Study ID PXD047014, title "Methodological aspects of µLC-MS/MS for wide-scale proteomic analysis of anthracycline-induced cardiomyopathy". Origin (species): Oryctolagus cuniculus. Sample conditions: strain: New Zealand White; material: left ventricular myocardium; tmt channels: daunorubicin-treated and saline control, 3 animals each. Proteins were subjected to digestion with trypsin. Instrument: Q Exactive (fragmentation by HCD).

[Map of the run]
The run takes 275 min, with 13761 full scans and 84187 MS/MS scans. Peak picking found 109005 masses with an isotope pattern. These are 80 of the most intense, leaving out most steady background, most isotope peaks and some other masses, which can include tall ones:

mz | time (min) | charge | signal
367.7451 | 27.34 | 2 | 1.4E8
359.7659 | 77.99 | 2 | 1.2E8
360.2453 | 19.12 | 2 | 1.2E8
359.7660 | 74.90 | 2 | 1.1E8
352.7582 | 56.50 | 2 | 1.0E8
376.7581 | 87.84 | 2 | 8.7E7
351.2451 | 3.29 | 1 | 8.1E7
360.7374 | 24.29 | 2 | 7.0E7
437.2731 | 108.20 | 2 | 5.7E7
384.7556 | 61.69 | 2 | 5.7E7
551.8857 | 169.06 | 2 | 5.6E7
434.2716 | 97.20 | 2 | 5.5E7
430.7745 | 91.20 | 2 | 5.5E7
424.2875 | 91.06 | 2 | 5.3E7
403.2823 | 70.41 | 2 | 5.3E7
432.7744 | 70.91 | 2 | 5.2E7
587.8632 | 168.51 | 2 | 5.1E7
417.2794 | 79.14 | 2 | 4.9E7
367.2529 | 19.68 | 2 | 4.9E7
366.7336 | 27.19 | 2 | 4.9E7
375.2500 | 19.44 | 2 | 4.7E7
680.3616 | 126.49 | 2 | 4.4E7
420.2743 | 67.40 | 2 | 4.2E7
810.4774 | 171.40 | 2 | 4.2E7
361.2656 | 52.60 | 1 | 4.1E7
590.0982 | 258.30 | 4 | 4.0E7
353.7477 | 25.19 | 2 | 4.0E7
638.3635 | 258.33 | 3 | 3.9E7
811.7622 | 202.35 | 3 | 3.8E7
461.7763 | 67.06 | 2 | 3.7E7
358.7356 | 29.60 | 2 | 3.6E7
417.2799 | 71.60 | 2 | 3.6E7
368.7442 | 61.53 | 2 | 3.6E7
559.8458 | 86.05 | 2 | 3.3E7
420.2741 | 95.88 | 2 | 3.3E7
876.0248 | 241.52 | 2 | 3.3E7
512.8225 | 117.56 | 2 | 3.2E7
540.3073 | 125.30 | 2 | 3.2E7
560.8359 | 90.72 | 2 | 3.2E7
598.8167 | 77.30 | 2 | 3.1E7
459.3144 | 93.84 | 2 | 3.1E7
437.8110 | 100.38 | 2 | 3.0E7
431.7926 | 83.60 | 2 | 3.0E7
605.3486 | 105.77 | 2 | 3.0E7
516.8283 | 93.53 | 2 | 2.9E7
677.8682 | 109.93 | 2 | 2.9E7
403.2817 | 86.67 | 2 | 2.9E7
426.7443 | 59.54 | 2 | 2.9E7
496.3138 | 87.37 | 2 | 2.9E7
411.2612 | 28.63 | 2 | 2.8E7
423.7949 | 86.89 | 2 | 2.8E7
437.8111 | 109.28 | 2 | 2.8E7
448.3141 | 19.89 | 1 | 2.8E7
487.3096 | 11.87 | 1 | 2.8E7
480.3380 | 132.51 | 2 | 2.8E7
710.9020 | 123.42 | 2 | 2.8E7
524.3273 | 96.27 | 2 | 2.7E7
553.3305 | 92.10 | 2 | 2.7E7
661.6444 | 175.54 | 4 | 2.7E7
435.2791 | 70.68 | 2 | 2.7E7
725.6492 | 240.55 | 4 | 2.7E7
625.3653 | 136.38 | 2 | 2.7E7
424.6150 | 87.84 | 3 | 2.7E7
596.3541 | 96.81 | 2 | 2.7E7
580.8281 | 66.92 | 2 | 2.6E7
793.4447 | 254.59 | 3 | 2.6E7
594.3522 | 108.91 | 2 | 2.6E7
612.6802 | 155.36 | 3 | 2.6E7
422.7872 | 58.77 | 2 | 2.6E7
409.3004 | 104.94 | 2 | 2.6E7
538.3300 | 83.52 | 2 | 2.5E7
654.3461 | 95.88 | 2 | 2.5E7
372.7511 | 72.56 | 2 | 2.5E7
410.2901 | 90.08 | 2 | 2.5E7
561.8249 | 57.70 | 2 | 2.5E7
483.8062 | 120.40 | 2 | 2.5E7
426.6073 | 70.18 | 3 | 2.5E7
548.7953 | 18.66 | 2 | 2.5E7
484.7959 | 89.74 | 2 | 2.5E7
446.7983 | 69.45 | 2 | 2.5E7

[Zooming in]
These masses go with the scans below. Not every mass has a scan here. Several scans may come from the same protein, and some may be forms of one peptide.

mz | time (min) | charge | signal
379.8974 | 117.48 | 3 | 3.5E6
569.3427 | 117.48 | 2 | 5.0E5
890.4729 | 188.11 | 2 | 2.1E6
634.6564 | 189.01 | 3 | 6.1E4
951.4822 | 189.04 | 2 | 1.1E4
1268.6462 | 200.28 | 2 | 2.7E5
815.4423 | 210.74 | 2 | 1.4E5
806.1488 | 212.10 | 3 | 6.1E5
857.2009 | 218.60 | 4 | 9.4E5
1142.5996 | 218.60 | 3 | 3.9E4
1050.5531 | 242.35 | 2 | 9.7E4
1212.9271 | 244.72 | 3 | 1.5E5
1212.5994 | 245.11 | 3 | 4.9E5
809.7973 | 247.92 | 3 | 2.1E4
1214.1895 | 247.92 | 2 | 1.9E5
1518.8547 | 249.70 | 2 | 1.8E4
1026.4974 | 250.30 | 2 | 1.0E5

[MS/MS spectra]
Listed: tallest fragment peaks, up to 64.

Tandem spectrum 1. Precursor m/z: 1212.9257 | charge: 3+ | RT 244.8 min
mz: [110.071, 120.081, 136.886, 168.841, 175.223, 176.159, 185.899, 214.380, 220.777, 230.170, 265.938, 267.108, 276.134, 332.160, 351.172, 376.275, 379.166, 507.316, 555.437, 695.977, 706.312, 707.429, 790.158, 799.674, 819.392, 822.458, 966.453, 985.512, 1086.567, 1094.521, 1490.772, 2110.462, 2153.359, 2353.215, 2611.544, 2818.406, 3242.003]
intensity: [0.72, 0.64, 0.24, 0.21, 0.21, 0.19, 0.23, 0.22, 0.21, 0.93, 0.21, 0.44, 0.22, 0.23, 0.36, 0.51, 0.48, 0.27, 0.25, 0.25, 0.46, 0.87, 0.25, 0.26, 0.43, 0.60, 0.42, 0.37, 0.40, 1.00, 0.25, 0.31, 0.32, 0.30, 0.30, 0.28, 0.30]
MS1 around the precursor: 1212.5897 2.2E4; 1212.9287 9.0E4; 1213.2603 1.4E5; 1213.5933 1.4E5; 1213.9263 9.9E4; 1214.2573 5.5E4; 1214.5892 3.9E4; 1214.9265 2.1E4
Interpreted peaks:
| m/z | ion |
|---|---|
| 110.071 | imm(H) |
| 120.081 | imm(F) |
| 230.170 | intact tag |
| 267.108 | int. HE |
| 276.134 | int. FQ |
| 332.160 | int. PSF |
| 351.172 | a1 |
| 376.275 | y1 |
| 379.166 | b1 |
| 507.316 | y2 |
| 706.312 | b4 |
| 707.429 | y4 |
| 819.392 | b5 |
| 822.458 | y5 |
| 966.453 | b6 |
| 985.512 | y6 |
| 1086.567 | y7 |
| 1094.521 | b7 |
Call: [TMT6plex]-C[Methylthio]PETLFQPSFIGMESAGIHETTYN[Deamidated]SIMK[TMT6plex], probability 90%
From: Actin, alpha skeletal muscle (ACTA1, P68135) (or a close relative)

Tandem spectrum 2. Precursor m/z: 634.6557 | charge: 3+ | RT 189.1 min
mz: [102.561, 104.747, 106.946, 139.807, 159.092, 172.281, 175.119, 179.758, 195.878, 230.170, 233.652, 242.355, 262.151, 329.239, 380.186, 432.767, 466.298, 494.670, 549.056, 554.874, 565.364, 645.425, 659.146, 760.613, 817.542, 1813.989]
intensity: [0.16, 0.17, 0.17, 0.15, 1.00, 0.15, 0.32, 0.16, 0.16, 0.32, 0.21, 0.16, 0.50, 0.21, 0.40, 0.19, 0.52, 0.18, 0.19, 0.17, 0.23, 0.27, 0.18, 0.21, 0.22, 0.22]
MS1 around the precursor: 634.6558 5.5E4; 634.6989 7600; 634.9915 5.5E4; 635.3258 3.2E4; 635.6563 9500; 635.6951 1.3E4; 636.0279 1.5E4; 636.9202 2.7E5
Interpreted peaks:
| m/z | ion |
|---|---|
| 159.092 | imm(W) |
| 175.119 | y1 |
| 230.170 | intact tag |
| 233.652 | b2^2 |
| 262.151 | y2 |
| 329.239 | b1 |
| 432.767 | b5^2 |
| 466.298 | b2 |
| 565.364 | b3 |
Call: [TMT6plex]-VHVLWWNETMDSR, probability 99%
From: Nipsnap homolog 3A (NIPSNAP3A, G1SU01)

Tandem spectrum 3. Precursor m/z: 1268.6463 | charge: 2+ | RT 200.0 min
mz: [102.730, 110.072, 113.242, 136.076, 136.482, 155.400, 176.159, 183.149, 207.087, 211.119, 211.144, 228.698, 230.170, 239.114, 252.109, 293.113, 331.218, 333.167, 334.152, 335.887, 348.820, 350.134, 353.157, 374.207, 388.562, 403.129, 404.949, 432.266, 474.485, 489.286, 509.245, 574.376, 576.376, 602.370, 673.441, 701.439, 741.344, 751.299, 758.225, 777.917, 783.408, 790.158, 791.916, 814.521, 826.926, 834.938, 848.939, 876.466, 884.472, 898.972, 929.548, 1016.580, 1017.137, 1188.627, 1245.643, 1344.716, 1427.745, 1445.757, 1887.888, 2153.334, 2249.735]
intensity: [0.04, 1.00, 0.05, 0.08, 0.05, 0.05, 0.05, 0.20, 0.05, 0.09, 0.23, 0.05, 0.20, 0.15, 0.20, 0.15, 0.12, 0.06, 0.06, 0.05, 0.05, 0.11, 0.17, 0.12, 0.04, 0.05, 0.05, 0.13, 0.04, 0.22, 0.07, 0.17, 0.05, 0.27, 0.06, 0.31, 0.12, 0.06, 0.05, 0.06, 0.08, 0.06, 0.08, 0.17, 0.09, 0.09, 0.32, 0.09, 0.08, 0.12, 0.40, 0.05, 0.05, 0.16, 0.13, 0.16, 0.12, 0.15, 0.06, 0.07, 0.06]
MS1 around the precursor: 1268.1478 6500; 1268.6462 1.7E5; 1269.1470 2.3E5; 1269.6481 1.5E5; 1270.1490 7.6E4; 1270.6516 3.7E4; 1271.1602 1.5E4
Interpreted peaks:
| m/z | ion |
|---|---|
| 110.072 | imm(H) |
| 136.076 | imm(Y) |
| 183.149 | int. PI-CO |
| 211.119 | int. TH-CO |
| 211.144 | int. PI |
| 230.170 | intact tag |
| 239.114 | int. TH |
| 252.109 | int. HN |
| 293.113 | int. YE |
| 331.218 | b1 |
| 350.134 | y3-H2O |
| 353.157 | int. THN |
| 374.207 | int. PIY |
| 432.266 | b2 |
| 489.286 | b3 |
| 574.376 | a4 |
| 602.370 | b4 |
| 673.441 | a5 |
| 701.439 | b5 |
| 741.344 | y6 |
| 791.916 | b14^2 |
| 814.521 | b6 |
| 848.939 | b15^2 |
| 929.548 | b7 |
| 1016.580 | b8 |
| 1188.627 | b10 |
| 1245.643 | b11 |
| 1344.716 | b12 |
| 1427.745 | b13-H2O |
| 1445.757 | b13 |
Call: [TMT6plex]-TTGIVLDSGDGVTHNVPIYEGY, probability 99%
From: Actin, alpha skeletal muscle (ACTA1, P68135) (or a close relative)

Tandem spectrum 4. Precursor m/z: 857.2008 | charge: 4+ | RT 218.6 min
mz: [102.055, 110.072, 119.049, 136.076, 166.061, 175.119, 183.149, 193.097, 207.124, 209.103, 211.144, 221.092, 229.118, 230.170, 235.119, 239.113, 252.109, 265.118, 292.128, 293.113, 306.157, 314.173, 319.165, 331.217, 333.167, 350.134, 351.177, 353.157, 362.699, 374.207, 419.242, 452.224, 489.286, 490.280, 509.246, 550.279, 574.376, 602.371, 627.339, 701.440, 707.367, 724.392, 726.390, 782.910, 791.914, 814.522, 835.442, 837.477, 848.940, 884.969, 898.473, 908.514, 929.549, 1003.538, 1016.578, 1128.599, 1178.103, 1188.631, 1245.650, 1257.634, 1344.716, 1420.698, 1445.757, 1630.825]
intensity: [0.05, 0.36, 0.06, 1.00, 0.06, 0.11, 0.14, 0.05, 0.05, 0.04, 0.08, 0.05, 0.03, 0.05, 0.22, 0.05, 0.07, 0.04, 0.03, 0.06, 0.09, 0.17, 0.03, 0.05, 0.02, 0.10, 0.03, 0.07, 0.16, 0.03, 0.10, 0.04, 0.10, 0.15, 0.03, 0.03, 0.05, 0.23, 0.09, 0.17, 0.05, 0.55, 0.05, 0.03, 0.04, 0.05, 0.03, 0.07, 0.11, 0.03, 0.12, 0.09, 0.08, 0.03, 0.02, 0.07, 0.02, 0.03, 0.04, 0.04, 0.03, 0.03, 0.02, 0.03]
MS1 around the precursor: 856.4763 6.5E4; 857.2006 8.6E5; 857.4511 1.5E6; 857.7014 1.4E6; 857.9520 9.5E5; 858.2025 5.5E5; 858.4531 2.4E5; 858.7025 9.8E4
Against scan 3, this peptide measures about 889.50 Da heavier. The peaks in common include scan 3's b7, b8, b10, b11, b12, b13, b14^2 and b15^2. Shifted by that mass: that scan's y6 to 1630.825 (y14 here).
Interpreted peaks:
| m/z | ion |
|---|---|
| 102.055 | imm(E) |
| 110.072 | imm(H) |
| 136.076 | imm(Y) |
| 175.119 | y1 |
| 183.149 | int. PI-CO |
| 193.097 | int. GY-CO |
| 207.124 | int. PH-CO |
| 209.103 | int. HA |
| 211.144 | int. PI |
| 221.092 | int. GY |
| 229.118 | int. LD |
| 230.170 | intact tag |
| 235.119 | int. PH |
| 239.113 | int. TH |
| 252.109 | int. HN |
| 265.118 | int. YE-CO |
| 292.128 | int. GYA |
| 293.113 | int. YE |
| 306.157 | y2 |
| 314.173 | y5^2 |
| 331.217 | b1 |
| 350.134 | int. YEG |
| 351.177 | int. HNV |
| 353.157 | int. THN |
| 362.699 | y6^2 |
| 374.207 | int. PIY |
| 419.242 | y3 |
| 452.224 | int. VTHN |
| 489.286 | b3 |
| 490.280 | y4 |
| 550.279 | int. PHAIM |
| 574.376 | a4 |
| 602.371 | b4 |
| 627.339 | y5 |
| 701.440 | b5 |
| 707.367 | y6-NH3 |
| 724.392 | y6 |
| 782.910 | b14-H2O^2 |
| 791.914 | b14^2 |
| 814.522 | b6 |
| 837.477 | y7 |
| 848.940 | b15^2 |
| 898.473 | b16^2 |
| 908.514 | y8 |
| 929.549 | b7 |
| 1003.538 | b18^2 |
| 1016.578 | b8 |
| 1128.599 | y10 |
| 1178.103 | b21^2 |
| 1188.631 | b10 |
| 1245.650 | b11 |
| 1257.634 | y11 |
| 1344.716 | b12 |
| 1420.698 | y12 |
| 1445.757 | b13 |
| 1630.825 | y14 |
Call: [TMT6plex]-TTGIVLDSGDGVTHNVPIYEGYALPHAIMR, probability 99%
From: Actin, alpha skeletal muscle (ACTA1, P68135) (or a close relative)

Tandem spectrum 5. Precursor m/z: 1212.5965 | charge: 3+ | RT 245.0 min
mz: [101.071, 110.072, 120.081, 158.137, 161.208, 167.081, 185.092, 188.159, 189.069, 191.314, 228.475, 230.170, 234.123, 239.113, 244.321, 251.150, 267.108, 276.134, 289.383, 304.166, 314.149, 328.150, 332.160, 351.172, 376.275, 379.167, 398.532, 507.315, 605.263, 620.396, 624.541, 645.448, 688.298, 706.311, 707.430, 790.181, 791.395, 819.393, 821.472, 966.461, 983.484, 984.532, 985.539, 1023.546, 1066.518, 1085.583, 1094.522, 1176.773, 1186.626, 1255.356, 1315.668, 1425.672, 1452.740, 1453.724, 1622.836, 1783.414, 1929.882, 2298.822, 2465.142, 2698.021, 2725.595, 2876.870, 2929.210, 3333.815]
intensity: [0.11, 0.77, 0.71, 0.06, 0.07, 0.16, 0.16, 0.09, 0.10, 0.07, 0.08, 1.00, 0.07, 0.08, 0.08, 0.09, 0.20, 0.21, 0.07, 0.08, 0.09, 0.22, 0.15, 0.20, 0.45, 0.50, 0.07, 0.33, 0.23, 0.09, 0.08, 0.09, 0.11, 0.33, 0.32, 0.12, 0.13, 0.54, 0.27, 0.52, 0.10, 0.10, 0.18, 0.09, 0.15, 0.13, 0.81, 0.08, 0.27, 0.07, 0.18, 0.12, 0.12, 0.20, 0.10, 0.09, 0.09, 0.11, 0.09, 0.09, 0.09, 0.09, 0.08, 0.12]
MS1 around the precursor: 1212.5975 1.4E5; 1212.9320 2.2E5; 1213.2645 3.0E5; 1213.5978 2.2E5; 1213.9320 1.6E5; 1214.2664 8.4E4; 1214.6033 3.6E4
Relative to scan 1, the neutral mass is about 0.99 Da lighter. Shared peaks include that scan's b1, b4, b5, b6, b7, y1, y2 and y4. Shifted by that mass: that scan's y5 to 821.472, y6 to 984.532, y7 to 1085.583.
Interpreted peaks:
| m/z | ion |
|---|---|
| 101.071 | imm(Q) |
| 110.072 | imm(H) |
| 120.081 | imm(F) |
| 167.081 | int. PS-H2O |
| 185.092 | int. PS |
| 189.069 | int. GM |
| 230.170 | intact tag |
| 239.113 | int. HE-CO |
| 251.150 | int. IH |
| 267.108 | int. HE |
| 276.134 | int. FQ |
| 314.149 | int. PSF-H2O |
| 328.150 | int. PET |
| 332.160 | int. PSF |
| 351.172 | a1 |
| 376.275 | y1 |
| 379.167 | b1 |
| 507.315 | y2 |
| 605.263 | b3 |
| 620.396 | y3 |
| 688.298 | b4-H2O |
| 706.311 | b4 |
| 707.430 | y4 |
| 791.395 | a5 |
| 819.393 | b5 |
| 821.472 | y5 |
| 966.461 | b6 |
| 984.532 | y6 |
| 1066.518 | a7 |
| 1085.583 | y7 |
| 1094.522 | b7 |
| 1186.626 | y8 |
| 1315.668 | y9 |
| 1425.672 | b10 |
| 1452.740 | y10 |
| 1622.836 | y12 |
Call: [TMT6plex]-C[Methylthio]PETLFQPSFIGMESAGIHETTYNSIMK[TMT6plex], probability 99%
From: Actin, alpha skeletal muscle (ACTA1, P68135) (or a close relative)

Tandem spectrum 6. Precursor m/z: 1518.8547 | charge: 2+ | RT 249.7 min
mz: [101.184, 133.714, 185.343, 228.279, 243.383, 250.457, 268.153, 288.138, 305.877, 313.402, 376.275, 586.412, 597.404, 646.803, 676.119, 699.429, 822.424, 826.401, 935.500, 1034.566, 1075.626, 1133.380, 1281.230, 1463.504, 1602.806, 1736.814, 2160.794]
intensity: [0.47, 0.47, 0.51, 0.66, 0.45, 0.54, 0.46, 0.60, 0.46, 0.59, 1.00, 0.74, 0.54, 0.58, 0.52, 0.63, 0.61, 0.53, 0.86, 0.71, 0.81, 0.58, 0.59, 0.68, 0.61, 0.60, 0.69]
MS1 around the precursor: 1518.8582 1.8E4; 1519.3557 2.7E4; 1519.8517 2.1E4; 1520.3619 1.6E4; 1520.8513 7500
Interpreted peaks:
| m/z | ion |
|---|---|
| 376.275 | y1 |
| 586.412 | y3 |
| 699.429 | y11-NH3^2 |
| 822.424 | b5 |
| 935.500 | b6 |
| 1034.566 | b7 |
| 1075.626 | y8 |
Call: [TMT6plex]-ESVNYLVSQQNMLLIPASFSPLK[TMT6plex], probability 90%
From: Nipsnap homolog 3A (NIPSNAP3A, G1SU01)

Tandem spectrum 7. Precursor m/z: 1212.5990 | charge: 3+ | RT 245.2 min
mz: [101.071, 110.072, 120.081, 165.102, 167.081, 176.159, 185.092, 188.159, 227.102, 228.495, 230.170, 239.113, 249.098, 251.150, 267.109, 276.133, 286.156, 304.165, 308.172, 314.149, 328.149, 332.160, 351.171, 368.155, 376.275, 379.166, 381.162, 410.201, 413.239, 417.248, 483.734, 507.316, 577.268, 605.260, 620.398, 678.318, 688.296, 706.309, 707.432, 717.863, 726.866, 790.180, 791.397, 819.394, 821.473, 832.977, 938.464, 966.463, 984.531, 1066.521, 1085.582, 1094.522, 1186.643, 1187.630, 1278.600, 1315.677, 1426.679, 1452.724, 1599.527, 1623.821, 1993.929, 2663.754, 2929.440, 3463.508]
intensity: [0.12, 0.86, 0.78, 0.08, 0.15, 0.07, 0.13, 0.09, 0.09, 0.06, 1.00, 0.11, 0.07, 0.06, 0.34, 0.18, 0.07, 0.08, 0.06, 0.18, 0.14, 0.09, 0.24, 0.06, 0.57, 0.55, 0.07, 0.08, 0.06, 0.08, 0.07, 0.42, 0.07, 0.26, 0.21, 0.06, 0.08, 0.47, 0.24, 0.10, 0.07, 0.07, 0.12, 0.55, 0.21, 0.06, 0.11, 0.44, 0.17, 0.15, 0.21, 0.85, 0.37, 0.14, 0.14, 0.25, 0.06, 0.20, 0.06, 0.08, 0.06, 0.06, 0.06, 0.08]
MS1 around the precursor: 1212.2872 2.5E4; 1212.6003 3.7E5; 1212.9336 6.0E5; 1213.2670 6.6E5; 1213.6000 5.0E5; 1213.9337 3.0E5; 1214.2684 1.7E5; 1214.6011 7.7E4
The same precursor as scan 5 and at about the same time. The peaks in common include scan 5's y3, y4, y5, y6, y7, y8, y9 and y10.
Interpreted peaks:
| m/z | ion |
|---|---|
| 101.071 | imm(Q) |
| 110.072 | imm(H) |
| 120.081 | imm(F) |
| 167.081 | int. PS-H2O |
| 185.092 | int. PS |
| 227.102 | int. PE |
| 230.170 | intact tag |
| 239.113 | int. HE-CO |
| 249.098 | int. HE-H2O |
| 251.150 | int. IH |
| 267.109 | int. HE |
| 276.133 | int. FQ |
| 308.172 | int. GIH |
| 314.149 | int. PSF-H2O |
| 328.149 | int. PET |
| 332.160 | int. PSF |
| 351.171 | a1 |
| 368.155 | int. HET |
| 376.275 | y1 |
| 379.166 | b1 |
| 507.316 | y2 |
| 577.268 | a3 |
| 605.260 | b3 |
| 620.398 | y3 |
| 678.318 | a4 |
| 688.296 | b4-H2O |
| 706.309 | b4 |
| 707.432 | y4 |
| 717.863 | y10-H2O^2 |
| 726.866 | y10^2 |
| 791.397 | a5 |
| 819.394 | b5 |
| 821.473 | y5 |
| 938.464 | a6 |
| 966.463 | b6 |
| 984.531 | y6 |
| 1066.521 | a7 |
| 1085.582 | y7 |
| 1094.522 | b7 |
| 1186.643 | y8 |
| 1278.600 | b9 |
| 1315.677 | y9 |
| 1452.724 | y10 |
Call: [TMT6plex]-C[Methylthio]PETLFQPSFIGMESAGIHETTYNSIMK[TMT6plex], probability 99%
From: Actin, alpha skeletal muscle (ACTA1, P68135) (or a close relative)

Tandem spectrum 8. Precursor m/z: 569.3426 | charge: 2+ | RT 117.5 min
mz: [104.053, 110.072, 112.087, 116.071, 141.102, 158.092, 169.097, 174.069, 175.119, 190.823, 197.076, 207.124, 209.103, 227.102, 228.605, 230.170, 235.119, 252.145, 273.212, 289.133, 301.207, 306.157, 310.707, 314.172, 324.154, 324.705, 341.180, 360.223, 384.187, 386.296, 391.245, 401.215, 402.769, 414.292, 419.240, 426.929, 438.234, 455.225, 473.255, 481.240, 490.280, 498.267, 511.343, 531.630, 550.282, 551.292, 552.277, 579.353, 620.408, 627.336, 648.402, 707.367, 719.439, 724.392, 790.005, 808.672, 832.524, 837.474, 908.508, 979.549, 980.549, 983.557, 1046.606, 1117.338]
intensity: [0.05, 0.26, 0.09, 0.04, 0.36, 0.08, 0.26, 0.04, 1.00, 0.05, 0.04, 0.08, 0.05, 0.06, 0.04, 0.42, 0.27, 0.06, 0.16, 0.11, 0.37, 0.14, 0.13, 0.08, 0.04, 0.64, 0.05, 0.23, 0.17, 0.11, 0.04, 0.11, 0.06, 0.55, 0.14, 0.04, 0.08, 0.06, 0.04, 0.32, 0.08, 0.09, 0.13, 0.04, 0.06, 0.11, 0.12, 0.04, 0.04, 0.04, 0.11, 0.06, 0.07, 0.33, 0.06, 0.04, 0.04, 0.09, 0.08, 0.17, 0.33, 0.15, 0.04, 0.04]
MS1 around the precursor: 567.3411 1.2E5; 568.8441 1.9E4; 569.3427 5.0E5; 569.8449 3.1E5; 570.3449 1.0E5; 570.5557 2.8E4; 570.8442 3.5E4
Relative to scan 4, this peptide measures about 2288.10 Da lighter. Shared peaks include scan 4's y1, y2, y3, y4, y5, y5^2, y6 and y7.
Interpreted peaks:
| m/z | ion |
|---|---|
| 104.053 | imm(M) |
| 110.072 | imm(H) |
| 112.087 | imm(R-NH3) |
| 158.092 | y1-NH3 |
| 175.119 | y1 |
| 207.124 | int. PH-CO |
| 209.103 | int. HA |
| 230.170 | intact tag |
| 235.119 | int. PH |
| 273.212 | a1 |
| 289.133 | y2-NH3 |
| 301.207 | b1 |
| 306.157 | y2 |
| 314.172 | y5^2 |
| 324.705 | b4^2 |
| 360.223 | b5^2 |
| 386.296 | a2 |
| 414.292 | b2 |
| 419.240 | y3 |
| 473.255 | y4-NH3 |
| 490.280 | y4 |
| 511.343 | b3 |
| 550.282 | int. PHAIM |
| 620.408 | a4 |
| 627.336 | y5 |
| 648.402 | b4 |
| 707.367 | y6-NH3 |
| 719.439 | b5 |
| 724.392 | y6 |
| 832.524 | b6 |
| 837.474 | y7 |
Call: [TMT6plex]-ALPHAIMR, probability 99%
From: Actin, alpha skeletal muscle (ACTA1, P68135) (or a close relative)

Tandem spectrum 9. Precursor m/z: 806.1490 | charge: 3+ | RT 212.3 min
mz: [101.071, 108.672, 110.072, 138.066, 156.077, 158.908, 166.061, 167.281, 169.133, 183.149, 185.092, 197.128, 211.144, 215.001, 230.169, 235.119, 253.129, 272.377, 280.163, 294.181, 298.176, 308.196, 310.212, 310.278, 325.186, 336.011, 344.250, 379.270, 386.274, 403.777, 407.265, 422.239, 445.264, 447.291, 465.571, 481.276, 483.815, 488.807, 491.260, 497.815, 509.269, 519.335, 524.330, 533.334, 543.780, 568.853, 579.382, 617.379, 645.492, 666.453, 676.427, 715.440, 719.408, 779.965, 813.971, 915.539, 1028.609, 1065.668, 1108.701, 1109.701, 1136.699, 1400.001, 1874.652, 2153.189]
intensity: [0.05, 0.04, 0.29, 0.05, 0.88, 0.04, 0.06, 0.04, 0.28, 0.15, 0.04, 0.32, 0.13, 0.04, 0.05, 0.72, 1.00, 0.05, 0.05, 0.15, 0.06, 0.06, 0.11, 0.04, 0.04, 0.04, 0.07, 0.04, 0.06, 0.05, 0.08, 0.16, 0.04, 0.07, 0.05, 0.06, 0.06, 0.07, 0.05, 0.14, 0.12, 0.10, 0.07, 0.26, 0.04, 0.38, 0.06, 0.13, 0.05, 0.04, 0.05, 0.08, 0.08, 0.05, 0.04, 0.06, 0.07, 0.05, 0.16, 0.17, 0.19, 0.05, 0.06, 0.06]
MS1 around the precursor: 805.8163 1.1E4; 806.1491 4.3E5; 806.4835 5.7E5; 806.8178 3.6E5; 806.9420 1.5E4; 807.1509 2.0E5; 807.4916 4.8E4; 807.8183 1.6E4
Interpreted peaks: nothing assigned
Call: no confident match

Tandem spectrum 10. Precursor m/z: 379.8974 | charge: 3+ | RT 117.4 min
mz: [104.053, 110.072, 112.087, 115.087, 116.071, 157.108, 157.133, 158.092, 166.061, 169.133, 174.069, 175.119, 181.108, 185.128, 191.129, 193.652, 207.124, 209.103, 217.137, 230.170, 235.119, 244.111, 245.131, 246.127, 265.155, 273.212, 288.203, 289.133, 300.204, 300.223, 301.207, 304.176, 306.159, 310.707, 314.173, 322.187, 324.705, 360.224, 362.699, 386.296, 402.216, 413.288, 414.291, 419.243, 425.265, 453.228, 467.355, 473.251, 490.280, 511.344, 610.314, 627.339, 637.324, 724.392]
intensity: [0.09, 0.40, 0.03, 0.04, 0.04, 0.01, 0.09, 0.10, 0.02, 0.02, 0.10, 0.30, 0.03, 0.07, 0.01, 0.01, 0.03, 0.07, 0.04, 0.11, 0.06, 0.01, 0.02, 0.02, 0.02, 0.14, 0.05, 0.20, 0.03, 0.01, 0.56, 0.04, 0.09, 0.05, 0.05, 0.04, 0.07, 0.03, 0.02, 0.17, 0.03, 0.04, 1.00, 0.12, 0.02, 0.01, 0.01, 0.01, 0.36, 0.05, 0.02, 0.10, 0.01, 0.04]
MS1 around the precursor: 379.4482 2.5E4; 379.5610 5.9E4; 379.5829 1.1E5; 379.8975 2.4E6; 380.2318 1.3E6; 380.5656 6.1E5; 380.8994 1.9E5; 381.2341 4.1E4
The same neutral mass as scan 8, in a different charge state and at about the same time. The peaks in common include scan 8's b5^2, y1, y2, y3, y4, y5, y5^2 and y6.
Interpreted peaks:
| m/z | ion |
|---|---|
| 104.053 | imm(M) |
| 110.072 | imm(H) |
| 112.087 | imm(R-NH3) |
| 157.108 | y1-H2O |
| 157.133 | int. AI-CO |
| 158.092 | y1-NH3 |
| 175.119 | y1 |
| 181.108 | int. HA-CO |
| 185.128 | int. AI |
| 207.124 | int. PH-CO |
| 209.103 | int. HA |
| 217.137 | int. IM-CO |
| 230.170 | intact tag |
| 235.119 | int. PH |
| 245.131 | int. IM |
| 273.212 | a1 |
| 289.133 | y2-NH3 |
| 301.207 | b1 |
| 306.159 | y2 |
| 314.173 | y5^2 |
| 322.187 | int. HAI |
| 324.705 | b4^2 |
| 360.224 | b5^2 |
| 362.699 | y6^2 |
| 386.296 | a2 |
| 402.216 | y3-NH3 |
| 414.291 | b2 |
| 419.243 | y3 |
| 453.228 | int. HAIM |
| 473.251 | y4-NH3 |
| 490.280 | y4 |
| 511.344 | b3 |
| 610.314 | y5-NH3 |
| 627.339 | y5 |
| 724.392 | y6 |
Call: [TMT6plex]-ALPHAIMR, probability 99%
From: Actin, alpha skeletal muscle (ACTA1, P68135) (or a close relative)

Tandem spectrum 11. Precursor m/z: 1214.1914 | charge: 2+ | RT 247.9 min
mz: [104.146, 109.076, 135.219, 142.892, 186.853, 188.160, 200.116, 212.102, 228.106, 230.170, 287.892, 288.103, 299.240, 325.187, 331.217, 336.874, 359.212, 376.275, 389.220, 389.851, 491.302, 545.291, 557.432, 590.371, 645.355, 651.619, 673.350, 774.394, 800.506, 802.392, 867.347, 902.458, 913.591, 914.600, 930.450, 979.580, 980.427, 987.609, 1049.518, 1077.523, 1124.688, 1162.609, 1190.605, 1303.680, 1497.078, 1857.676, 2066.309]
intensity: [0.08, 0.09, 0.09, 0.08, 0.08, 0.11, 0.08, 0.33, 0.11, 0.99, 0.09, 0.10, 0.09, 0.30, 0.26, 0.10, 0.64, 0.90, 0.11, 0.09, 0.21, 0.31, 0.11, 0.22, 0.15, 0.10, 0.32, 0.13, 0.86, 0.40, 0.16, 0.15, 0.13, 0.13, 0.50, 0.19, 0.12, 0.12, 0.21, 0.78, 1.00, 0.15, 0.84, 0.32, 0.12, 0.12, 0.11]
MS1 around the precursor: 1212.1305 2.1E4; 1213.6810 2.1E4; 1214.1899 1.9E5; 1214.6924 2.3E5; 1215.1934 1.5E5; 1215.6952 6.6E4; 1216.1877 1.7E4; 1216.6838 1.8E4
Interpreted peaks:
| m/z | ion |
|---|---|
| 212.102 | int. PN |
| 230.170 | intact tag |
| 325.187 | int. IPN |
| 331.217 | a1 |
| 359.212 | b1 |
| 376.275 | y1 |
| 389.220 | int. QFL |
| 491.302 | y2 |
| 545.291 | b2 |
| 590.371 | y3 |
| 645.355 | a3 |
| 673.350 | b3 |
| 774.394 | a4 |
| 800.506 | y5 |
| 802.392 | b4 |
| 902.458 | a5 |
| 913.591 | y6 |
| 914.600 | y6 iso1 |
| 930.450 | b5 |
| 1049.518 | a6 |
| 1077.523 | b6 |
| 1124.688 | y8 |
| 1162.609 | a7 |
| 1190.605 | b7 |
| 1303.680 | b8 |
Call: [TMT6plex]-EWQEQFLIPNLPLVDK[TMT6plex], probability 99%
From: Nipsnap homolog 3A (NIPSNAP3A, G1SU01)

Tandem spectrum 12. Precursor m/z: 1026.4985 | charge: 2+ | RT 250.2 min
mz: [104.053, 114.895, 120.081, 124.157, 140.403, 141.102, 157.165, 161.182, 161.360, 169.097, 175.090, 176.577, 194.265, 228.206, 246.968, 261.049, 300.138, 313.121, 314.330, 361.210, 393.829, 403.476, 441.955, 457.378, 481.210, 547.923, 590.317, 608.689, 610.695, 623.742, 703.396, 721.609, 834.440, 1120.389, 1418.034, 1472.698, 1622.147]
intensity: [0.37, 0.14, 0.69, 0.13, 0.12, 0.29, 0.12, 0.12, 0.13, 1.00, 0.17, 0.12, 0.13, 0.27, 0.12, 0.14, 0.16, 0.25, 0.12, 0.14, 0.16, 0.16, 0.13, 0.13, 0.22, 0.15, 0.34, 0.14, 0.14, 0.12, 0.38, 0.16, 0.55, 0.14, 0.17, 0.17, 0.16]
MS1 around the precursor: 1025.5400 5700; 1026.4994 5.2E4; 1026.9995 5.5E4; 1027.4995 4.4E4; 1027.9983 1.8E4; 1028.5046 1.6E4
Interpreted peaks:
| m/z | ion |
|---|---|
| 104.053 | imm(M) |
| 120.081 | imm(F) |
| 300.138 | int. PAM |
| 313.121 | y2 |
| 361.210 | b1 |
| 481.210 | y4 |
| 590.317 | b3 |
| 703.396 | b4 |
| 834.440 | b5 |
| 1472.698 | b10 |
Call: [TMT6plex]-MTQIMFETFNVPAMY, probability 99%
From: Actin, alpha skeletal muscle (ACTA1, P68135) (or a close relative)

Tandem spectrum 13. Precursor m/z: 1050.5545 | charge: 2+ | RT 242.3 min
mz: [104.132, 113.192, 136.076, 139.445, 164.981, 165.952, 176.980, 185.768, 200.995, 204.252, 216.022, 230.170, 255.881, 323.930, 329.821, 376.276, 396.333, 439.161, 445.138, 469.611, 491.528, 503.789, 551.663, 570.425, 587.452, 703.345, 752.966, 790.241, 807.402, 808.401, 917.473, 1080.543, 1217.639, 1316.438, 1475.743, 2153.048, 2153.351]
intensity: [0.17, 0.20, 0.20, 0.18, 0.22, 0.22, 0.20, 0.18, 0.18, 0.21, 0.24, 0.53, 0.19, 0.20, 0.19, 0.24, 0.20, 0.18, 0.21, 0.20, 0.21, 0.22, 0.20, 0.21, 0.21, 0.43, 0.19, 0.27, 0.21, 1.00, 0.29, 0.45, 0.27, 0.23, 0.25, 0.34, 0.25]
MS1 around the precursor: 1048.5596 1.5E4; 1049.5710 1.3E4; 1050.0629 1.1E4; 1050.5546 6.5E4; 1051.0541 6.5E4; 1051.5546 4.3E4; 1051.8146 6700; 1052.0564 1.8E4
Interpreted peaks:
| m/z | ion |
|---|---|
| 136.076 | imm(Y) |
| 230.170 | intact tag |
| 376.276 | y1 |
| 703.345 | b4 |
| 807.402 | y11^2 |
| 808.401 | y4 |
| 917.473 | b6 |
| 1080.543 | b7 |
Call: [TMT6plex]-QESEITYLVPWC[Methylthio]K[TMT6plex], probability 98%
From: Nipsnap homolog 3A (NIPSNAP3A, G1SU01)

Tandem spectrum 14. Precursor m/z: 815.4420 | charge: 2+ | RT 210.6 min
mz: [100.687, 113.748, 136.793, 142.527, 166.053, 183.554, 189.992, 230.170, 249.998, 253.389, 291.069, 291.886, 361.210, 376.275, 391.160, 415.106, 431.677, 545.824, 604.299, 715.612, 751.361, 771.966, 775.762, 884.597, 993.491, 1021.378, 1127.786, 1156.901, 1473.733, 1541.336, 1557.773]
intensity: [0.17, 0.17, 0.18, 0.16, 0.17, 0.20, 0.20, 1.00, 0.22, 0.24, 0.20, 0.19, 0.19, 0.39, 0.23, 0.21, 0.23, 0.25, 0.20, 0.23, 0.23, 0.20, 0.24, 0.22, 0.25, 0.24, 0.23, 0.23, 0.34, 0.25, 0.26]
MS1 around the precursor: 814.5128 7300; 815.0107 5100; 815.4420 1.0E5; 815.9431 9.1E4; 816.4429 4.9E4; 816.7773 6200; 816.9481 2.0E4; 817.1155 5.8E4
Interpreted peaks:
| m/z | ion |
|---|---|
| 230.170 | intact tag |
| 361.210 | b1 |
| 376.275 | y1 |
| 604.299 | b3 |
| 751.361 | b4 |
| 993.491 | b6 |
Call: [TMT6plex]-MNEFLENFK[TMT6plex], probability 99%
From: Nipsnap homolog 3A (NIPSNAP3A, G1SU01)

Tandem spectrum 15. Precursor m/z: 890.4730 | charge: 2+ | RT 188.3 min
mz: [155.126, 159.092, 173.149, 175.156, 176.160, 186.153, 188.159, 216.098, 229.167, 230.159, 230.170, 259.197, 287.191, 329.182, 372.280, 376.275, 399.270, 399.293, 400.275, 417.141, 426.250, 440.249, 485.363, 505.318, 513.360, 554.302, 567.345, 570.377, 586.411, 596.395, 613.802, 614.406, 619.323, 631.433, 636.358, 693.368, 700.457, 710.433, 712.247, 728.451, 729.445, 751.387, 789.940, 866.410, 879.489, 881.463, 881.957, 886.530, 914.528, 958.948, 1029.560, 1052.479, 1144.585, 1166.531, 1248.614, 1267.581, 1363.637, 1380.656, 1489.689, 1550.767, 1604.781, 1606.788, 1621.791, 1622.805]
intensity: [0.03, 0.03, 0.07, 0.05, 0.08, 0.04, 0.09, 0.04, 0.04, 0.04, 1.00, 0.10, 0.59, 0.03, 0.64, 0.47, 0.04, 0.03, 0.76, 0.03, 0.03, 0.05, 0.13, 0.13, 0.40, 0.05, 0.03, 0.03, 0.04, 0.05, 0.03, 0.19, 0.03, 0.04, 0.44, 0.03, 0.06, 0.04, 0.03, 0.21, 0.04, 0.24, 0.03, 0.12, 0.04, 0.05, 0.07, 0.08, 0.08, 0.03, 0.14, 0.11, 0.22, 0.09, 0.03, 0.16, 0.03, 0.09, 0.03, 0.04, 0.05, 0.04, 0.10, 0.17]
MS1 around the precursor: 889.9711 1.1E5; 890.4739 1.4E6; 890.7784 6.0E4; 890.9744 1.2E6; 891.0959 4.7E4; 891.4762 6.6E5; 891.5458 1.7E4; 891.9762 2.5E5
Interpreted peaks:
| m/z | ion |
|---|---|
| 159.092 | imm(W) |
| 216.098 | int. TN |
| 230.170 | intact tag |
| 259.197 | a1 |
| 287.191 | b1 |
| 329.182 | int. ITN |
| 372.280 | a2 |
| 376.275 | y1 |
| 400.275 | b2 |
| 417.141 | int. WDD |
| 485.363 | a3 |
| 505.318 | y2 |
| 513.360 | b3 |
| 586.411 | a4 |
| 596.395 | b4-H2O |
| 614.406 | b4 |
| 636.358 | y3 |
| 700.457 | a5 |
| 710.433 | b5-H2O |
| 728.451 | b5 |
| 751.387 | y4 |
| 866.410 | y5 |
| 881.463 | precursor-H2O^2 |
| 881.957 | precursor-NH3^2 |
| 886.530 | a6 |
| 914.528 | b6 |
| 1029.560 | b7 |
| 1144.585 | b8 |
| 1166.531 | y7 |
| 1267.581 | y8 |
| 1363.637 | y9-NH3 |
| 1380.656 | y9 |
Call: [TMT6plex]-GIITNWDDMEK[TMT6plex], probability 99%
From: Actin, alpha skeletal muscle (ACTA1, P68135) (or a close relative)

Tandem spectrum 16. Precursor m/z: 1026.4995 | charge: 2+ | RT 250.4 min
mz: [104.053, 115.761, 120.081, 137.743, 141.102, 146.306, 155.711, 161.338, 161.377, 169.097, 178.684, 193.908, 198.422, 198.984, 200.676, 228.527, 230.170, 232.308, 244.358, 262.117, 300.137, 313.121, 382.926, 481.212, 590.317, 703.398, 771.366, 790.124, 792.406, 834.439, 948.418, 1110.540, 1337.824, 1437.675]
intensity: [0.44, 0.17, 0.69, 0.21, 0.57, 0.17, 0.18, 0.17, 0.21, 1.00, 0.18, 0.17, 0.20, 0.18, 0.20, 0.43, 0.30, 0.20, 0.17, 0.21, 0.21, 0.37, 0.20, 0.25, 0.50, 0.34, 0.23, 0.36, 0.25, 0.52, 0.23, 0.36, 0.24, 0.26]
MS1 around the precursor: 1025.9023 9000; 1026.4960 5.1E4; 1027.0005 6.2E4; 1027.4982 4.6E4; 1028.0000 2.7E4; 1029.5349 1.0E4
The same precursor as scan 12 and at about the same time. The peaks in common include scan 12's b3, b4, b5, y2 and y4.
Interpreted peaks:
| m/z | ion |
|---|---|
| 104.053 | imm(M) |
| 120.081 | imm(F) |
| 230.170 | intact tag |
| 300.137 | int. PAM |
| 313.121 | y2 |
| 481.212 | y4 |
| 590.317 | b3 |
| 703.398 | b4 |
| 834.439 | b5 |
| 1110.540 | b7 |
Call: [TMT6plex]-MTQIMFETFNVPAMY, probability 80%
From: Actin, alpha skeletal muscle (ACTA1, P68135) (or a close relative), if the peptide is right

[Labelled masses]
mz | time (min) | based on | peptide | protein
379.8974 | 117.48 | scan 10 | [TMT6plex]-ALPHAIMR | ACTA1 (or a close relative)
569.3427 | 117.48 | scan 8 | [TMT6plex]-ALPHAIMR | ACTA1 (or a close relative)
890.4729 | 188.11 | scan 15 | [TMT6plex]-GIITNWDDMEK[TMT6plex] | ACTA1 (or a close relative)
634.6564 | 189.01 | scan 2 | [TMT6plex]-VHVLWWNETMDSR | NIPSNAP3A
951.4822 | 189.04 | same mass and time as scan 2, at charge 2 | [TMT6plex]-VHVLWWNETMDSR | NIPSNAP3A
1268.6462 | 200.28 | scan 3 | [TMT6plex]-TTGIVLDSGDGVTHNVPIYEGY | ACTA1 (or a close relative)
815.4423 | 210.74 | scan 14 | [TMT6plex]-MNEFLENFK[TMT6plex] | NIPSNAP3A
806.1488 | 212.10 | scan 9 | unlabelled | -
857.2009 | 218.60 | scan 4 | [TMT6plex]-TTGIVLDSGDGVTHNVPIYEGYALPHAIMR | ACTA1 (or a close relative)
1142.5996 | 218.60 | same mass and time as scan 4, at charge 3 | [TMT6plex]-TTGIVLDSGDGVTHNVPIYEGYALPHAIMR | ACTA1 (or a close relative)
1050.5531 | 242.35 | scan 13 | [TMT6plex]-QESEITYLVPWC[Methylthio]K[TMT6plex] | NIPSNAP3A
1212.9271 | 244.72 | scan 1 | [TMT6plex]-C[Methylthio]PETLFQPSFIGMESAGIHETTYN[Deamidated]SIMK[TMT6plex] | ACTA1 (or a close relative)
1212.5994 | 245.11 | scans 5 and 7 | [TMT6plex]-C[Methylthio]PETLFQPSFIGMESAGIHETTYNSIMK[TMT6plex] | ACTA1 (or a close relative)
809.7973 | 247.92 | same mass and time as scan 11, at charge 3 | [TMT6plex]-EWQEQFLIPNLPLVDK[TMT6plex] | NIPSNAP3A
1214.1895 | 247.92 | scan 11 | [TMT6plex]-EWQEQFLIPNLPLVDK[TMT6plex] | NIPSNAP3A
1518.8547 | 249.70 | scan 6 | [TMT6plex]-ESVNYLVSQQNMLLIPASFSPLK[TMT6plex] | NIPSNAP3A
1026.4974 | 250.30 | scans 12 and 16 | [TMT6plex]-MTQIMFETFNVPAMY | ACTA1 (or a close relative)

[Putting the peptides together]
- Scans 1, 3, 4, 5, 7, 8, 10, 12 and 15: 6 peptides of Actin, alpha skeletal muscle (ACTA1, P68135). These scans cover residues 76-86, 121-135, 150-179 and 259-286 of its 377 residues. Each could also come from a close relative. Scan 16 may belong here too.
- Scans 2, 6, 11, 13 and 14: 5 peptides of Nipsnap homolog 3A (NIPSNAP3A, G1SU01). These scans cover residues 49-57, 108-136, 194-206 and 225-247 of its 247 residues.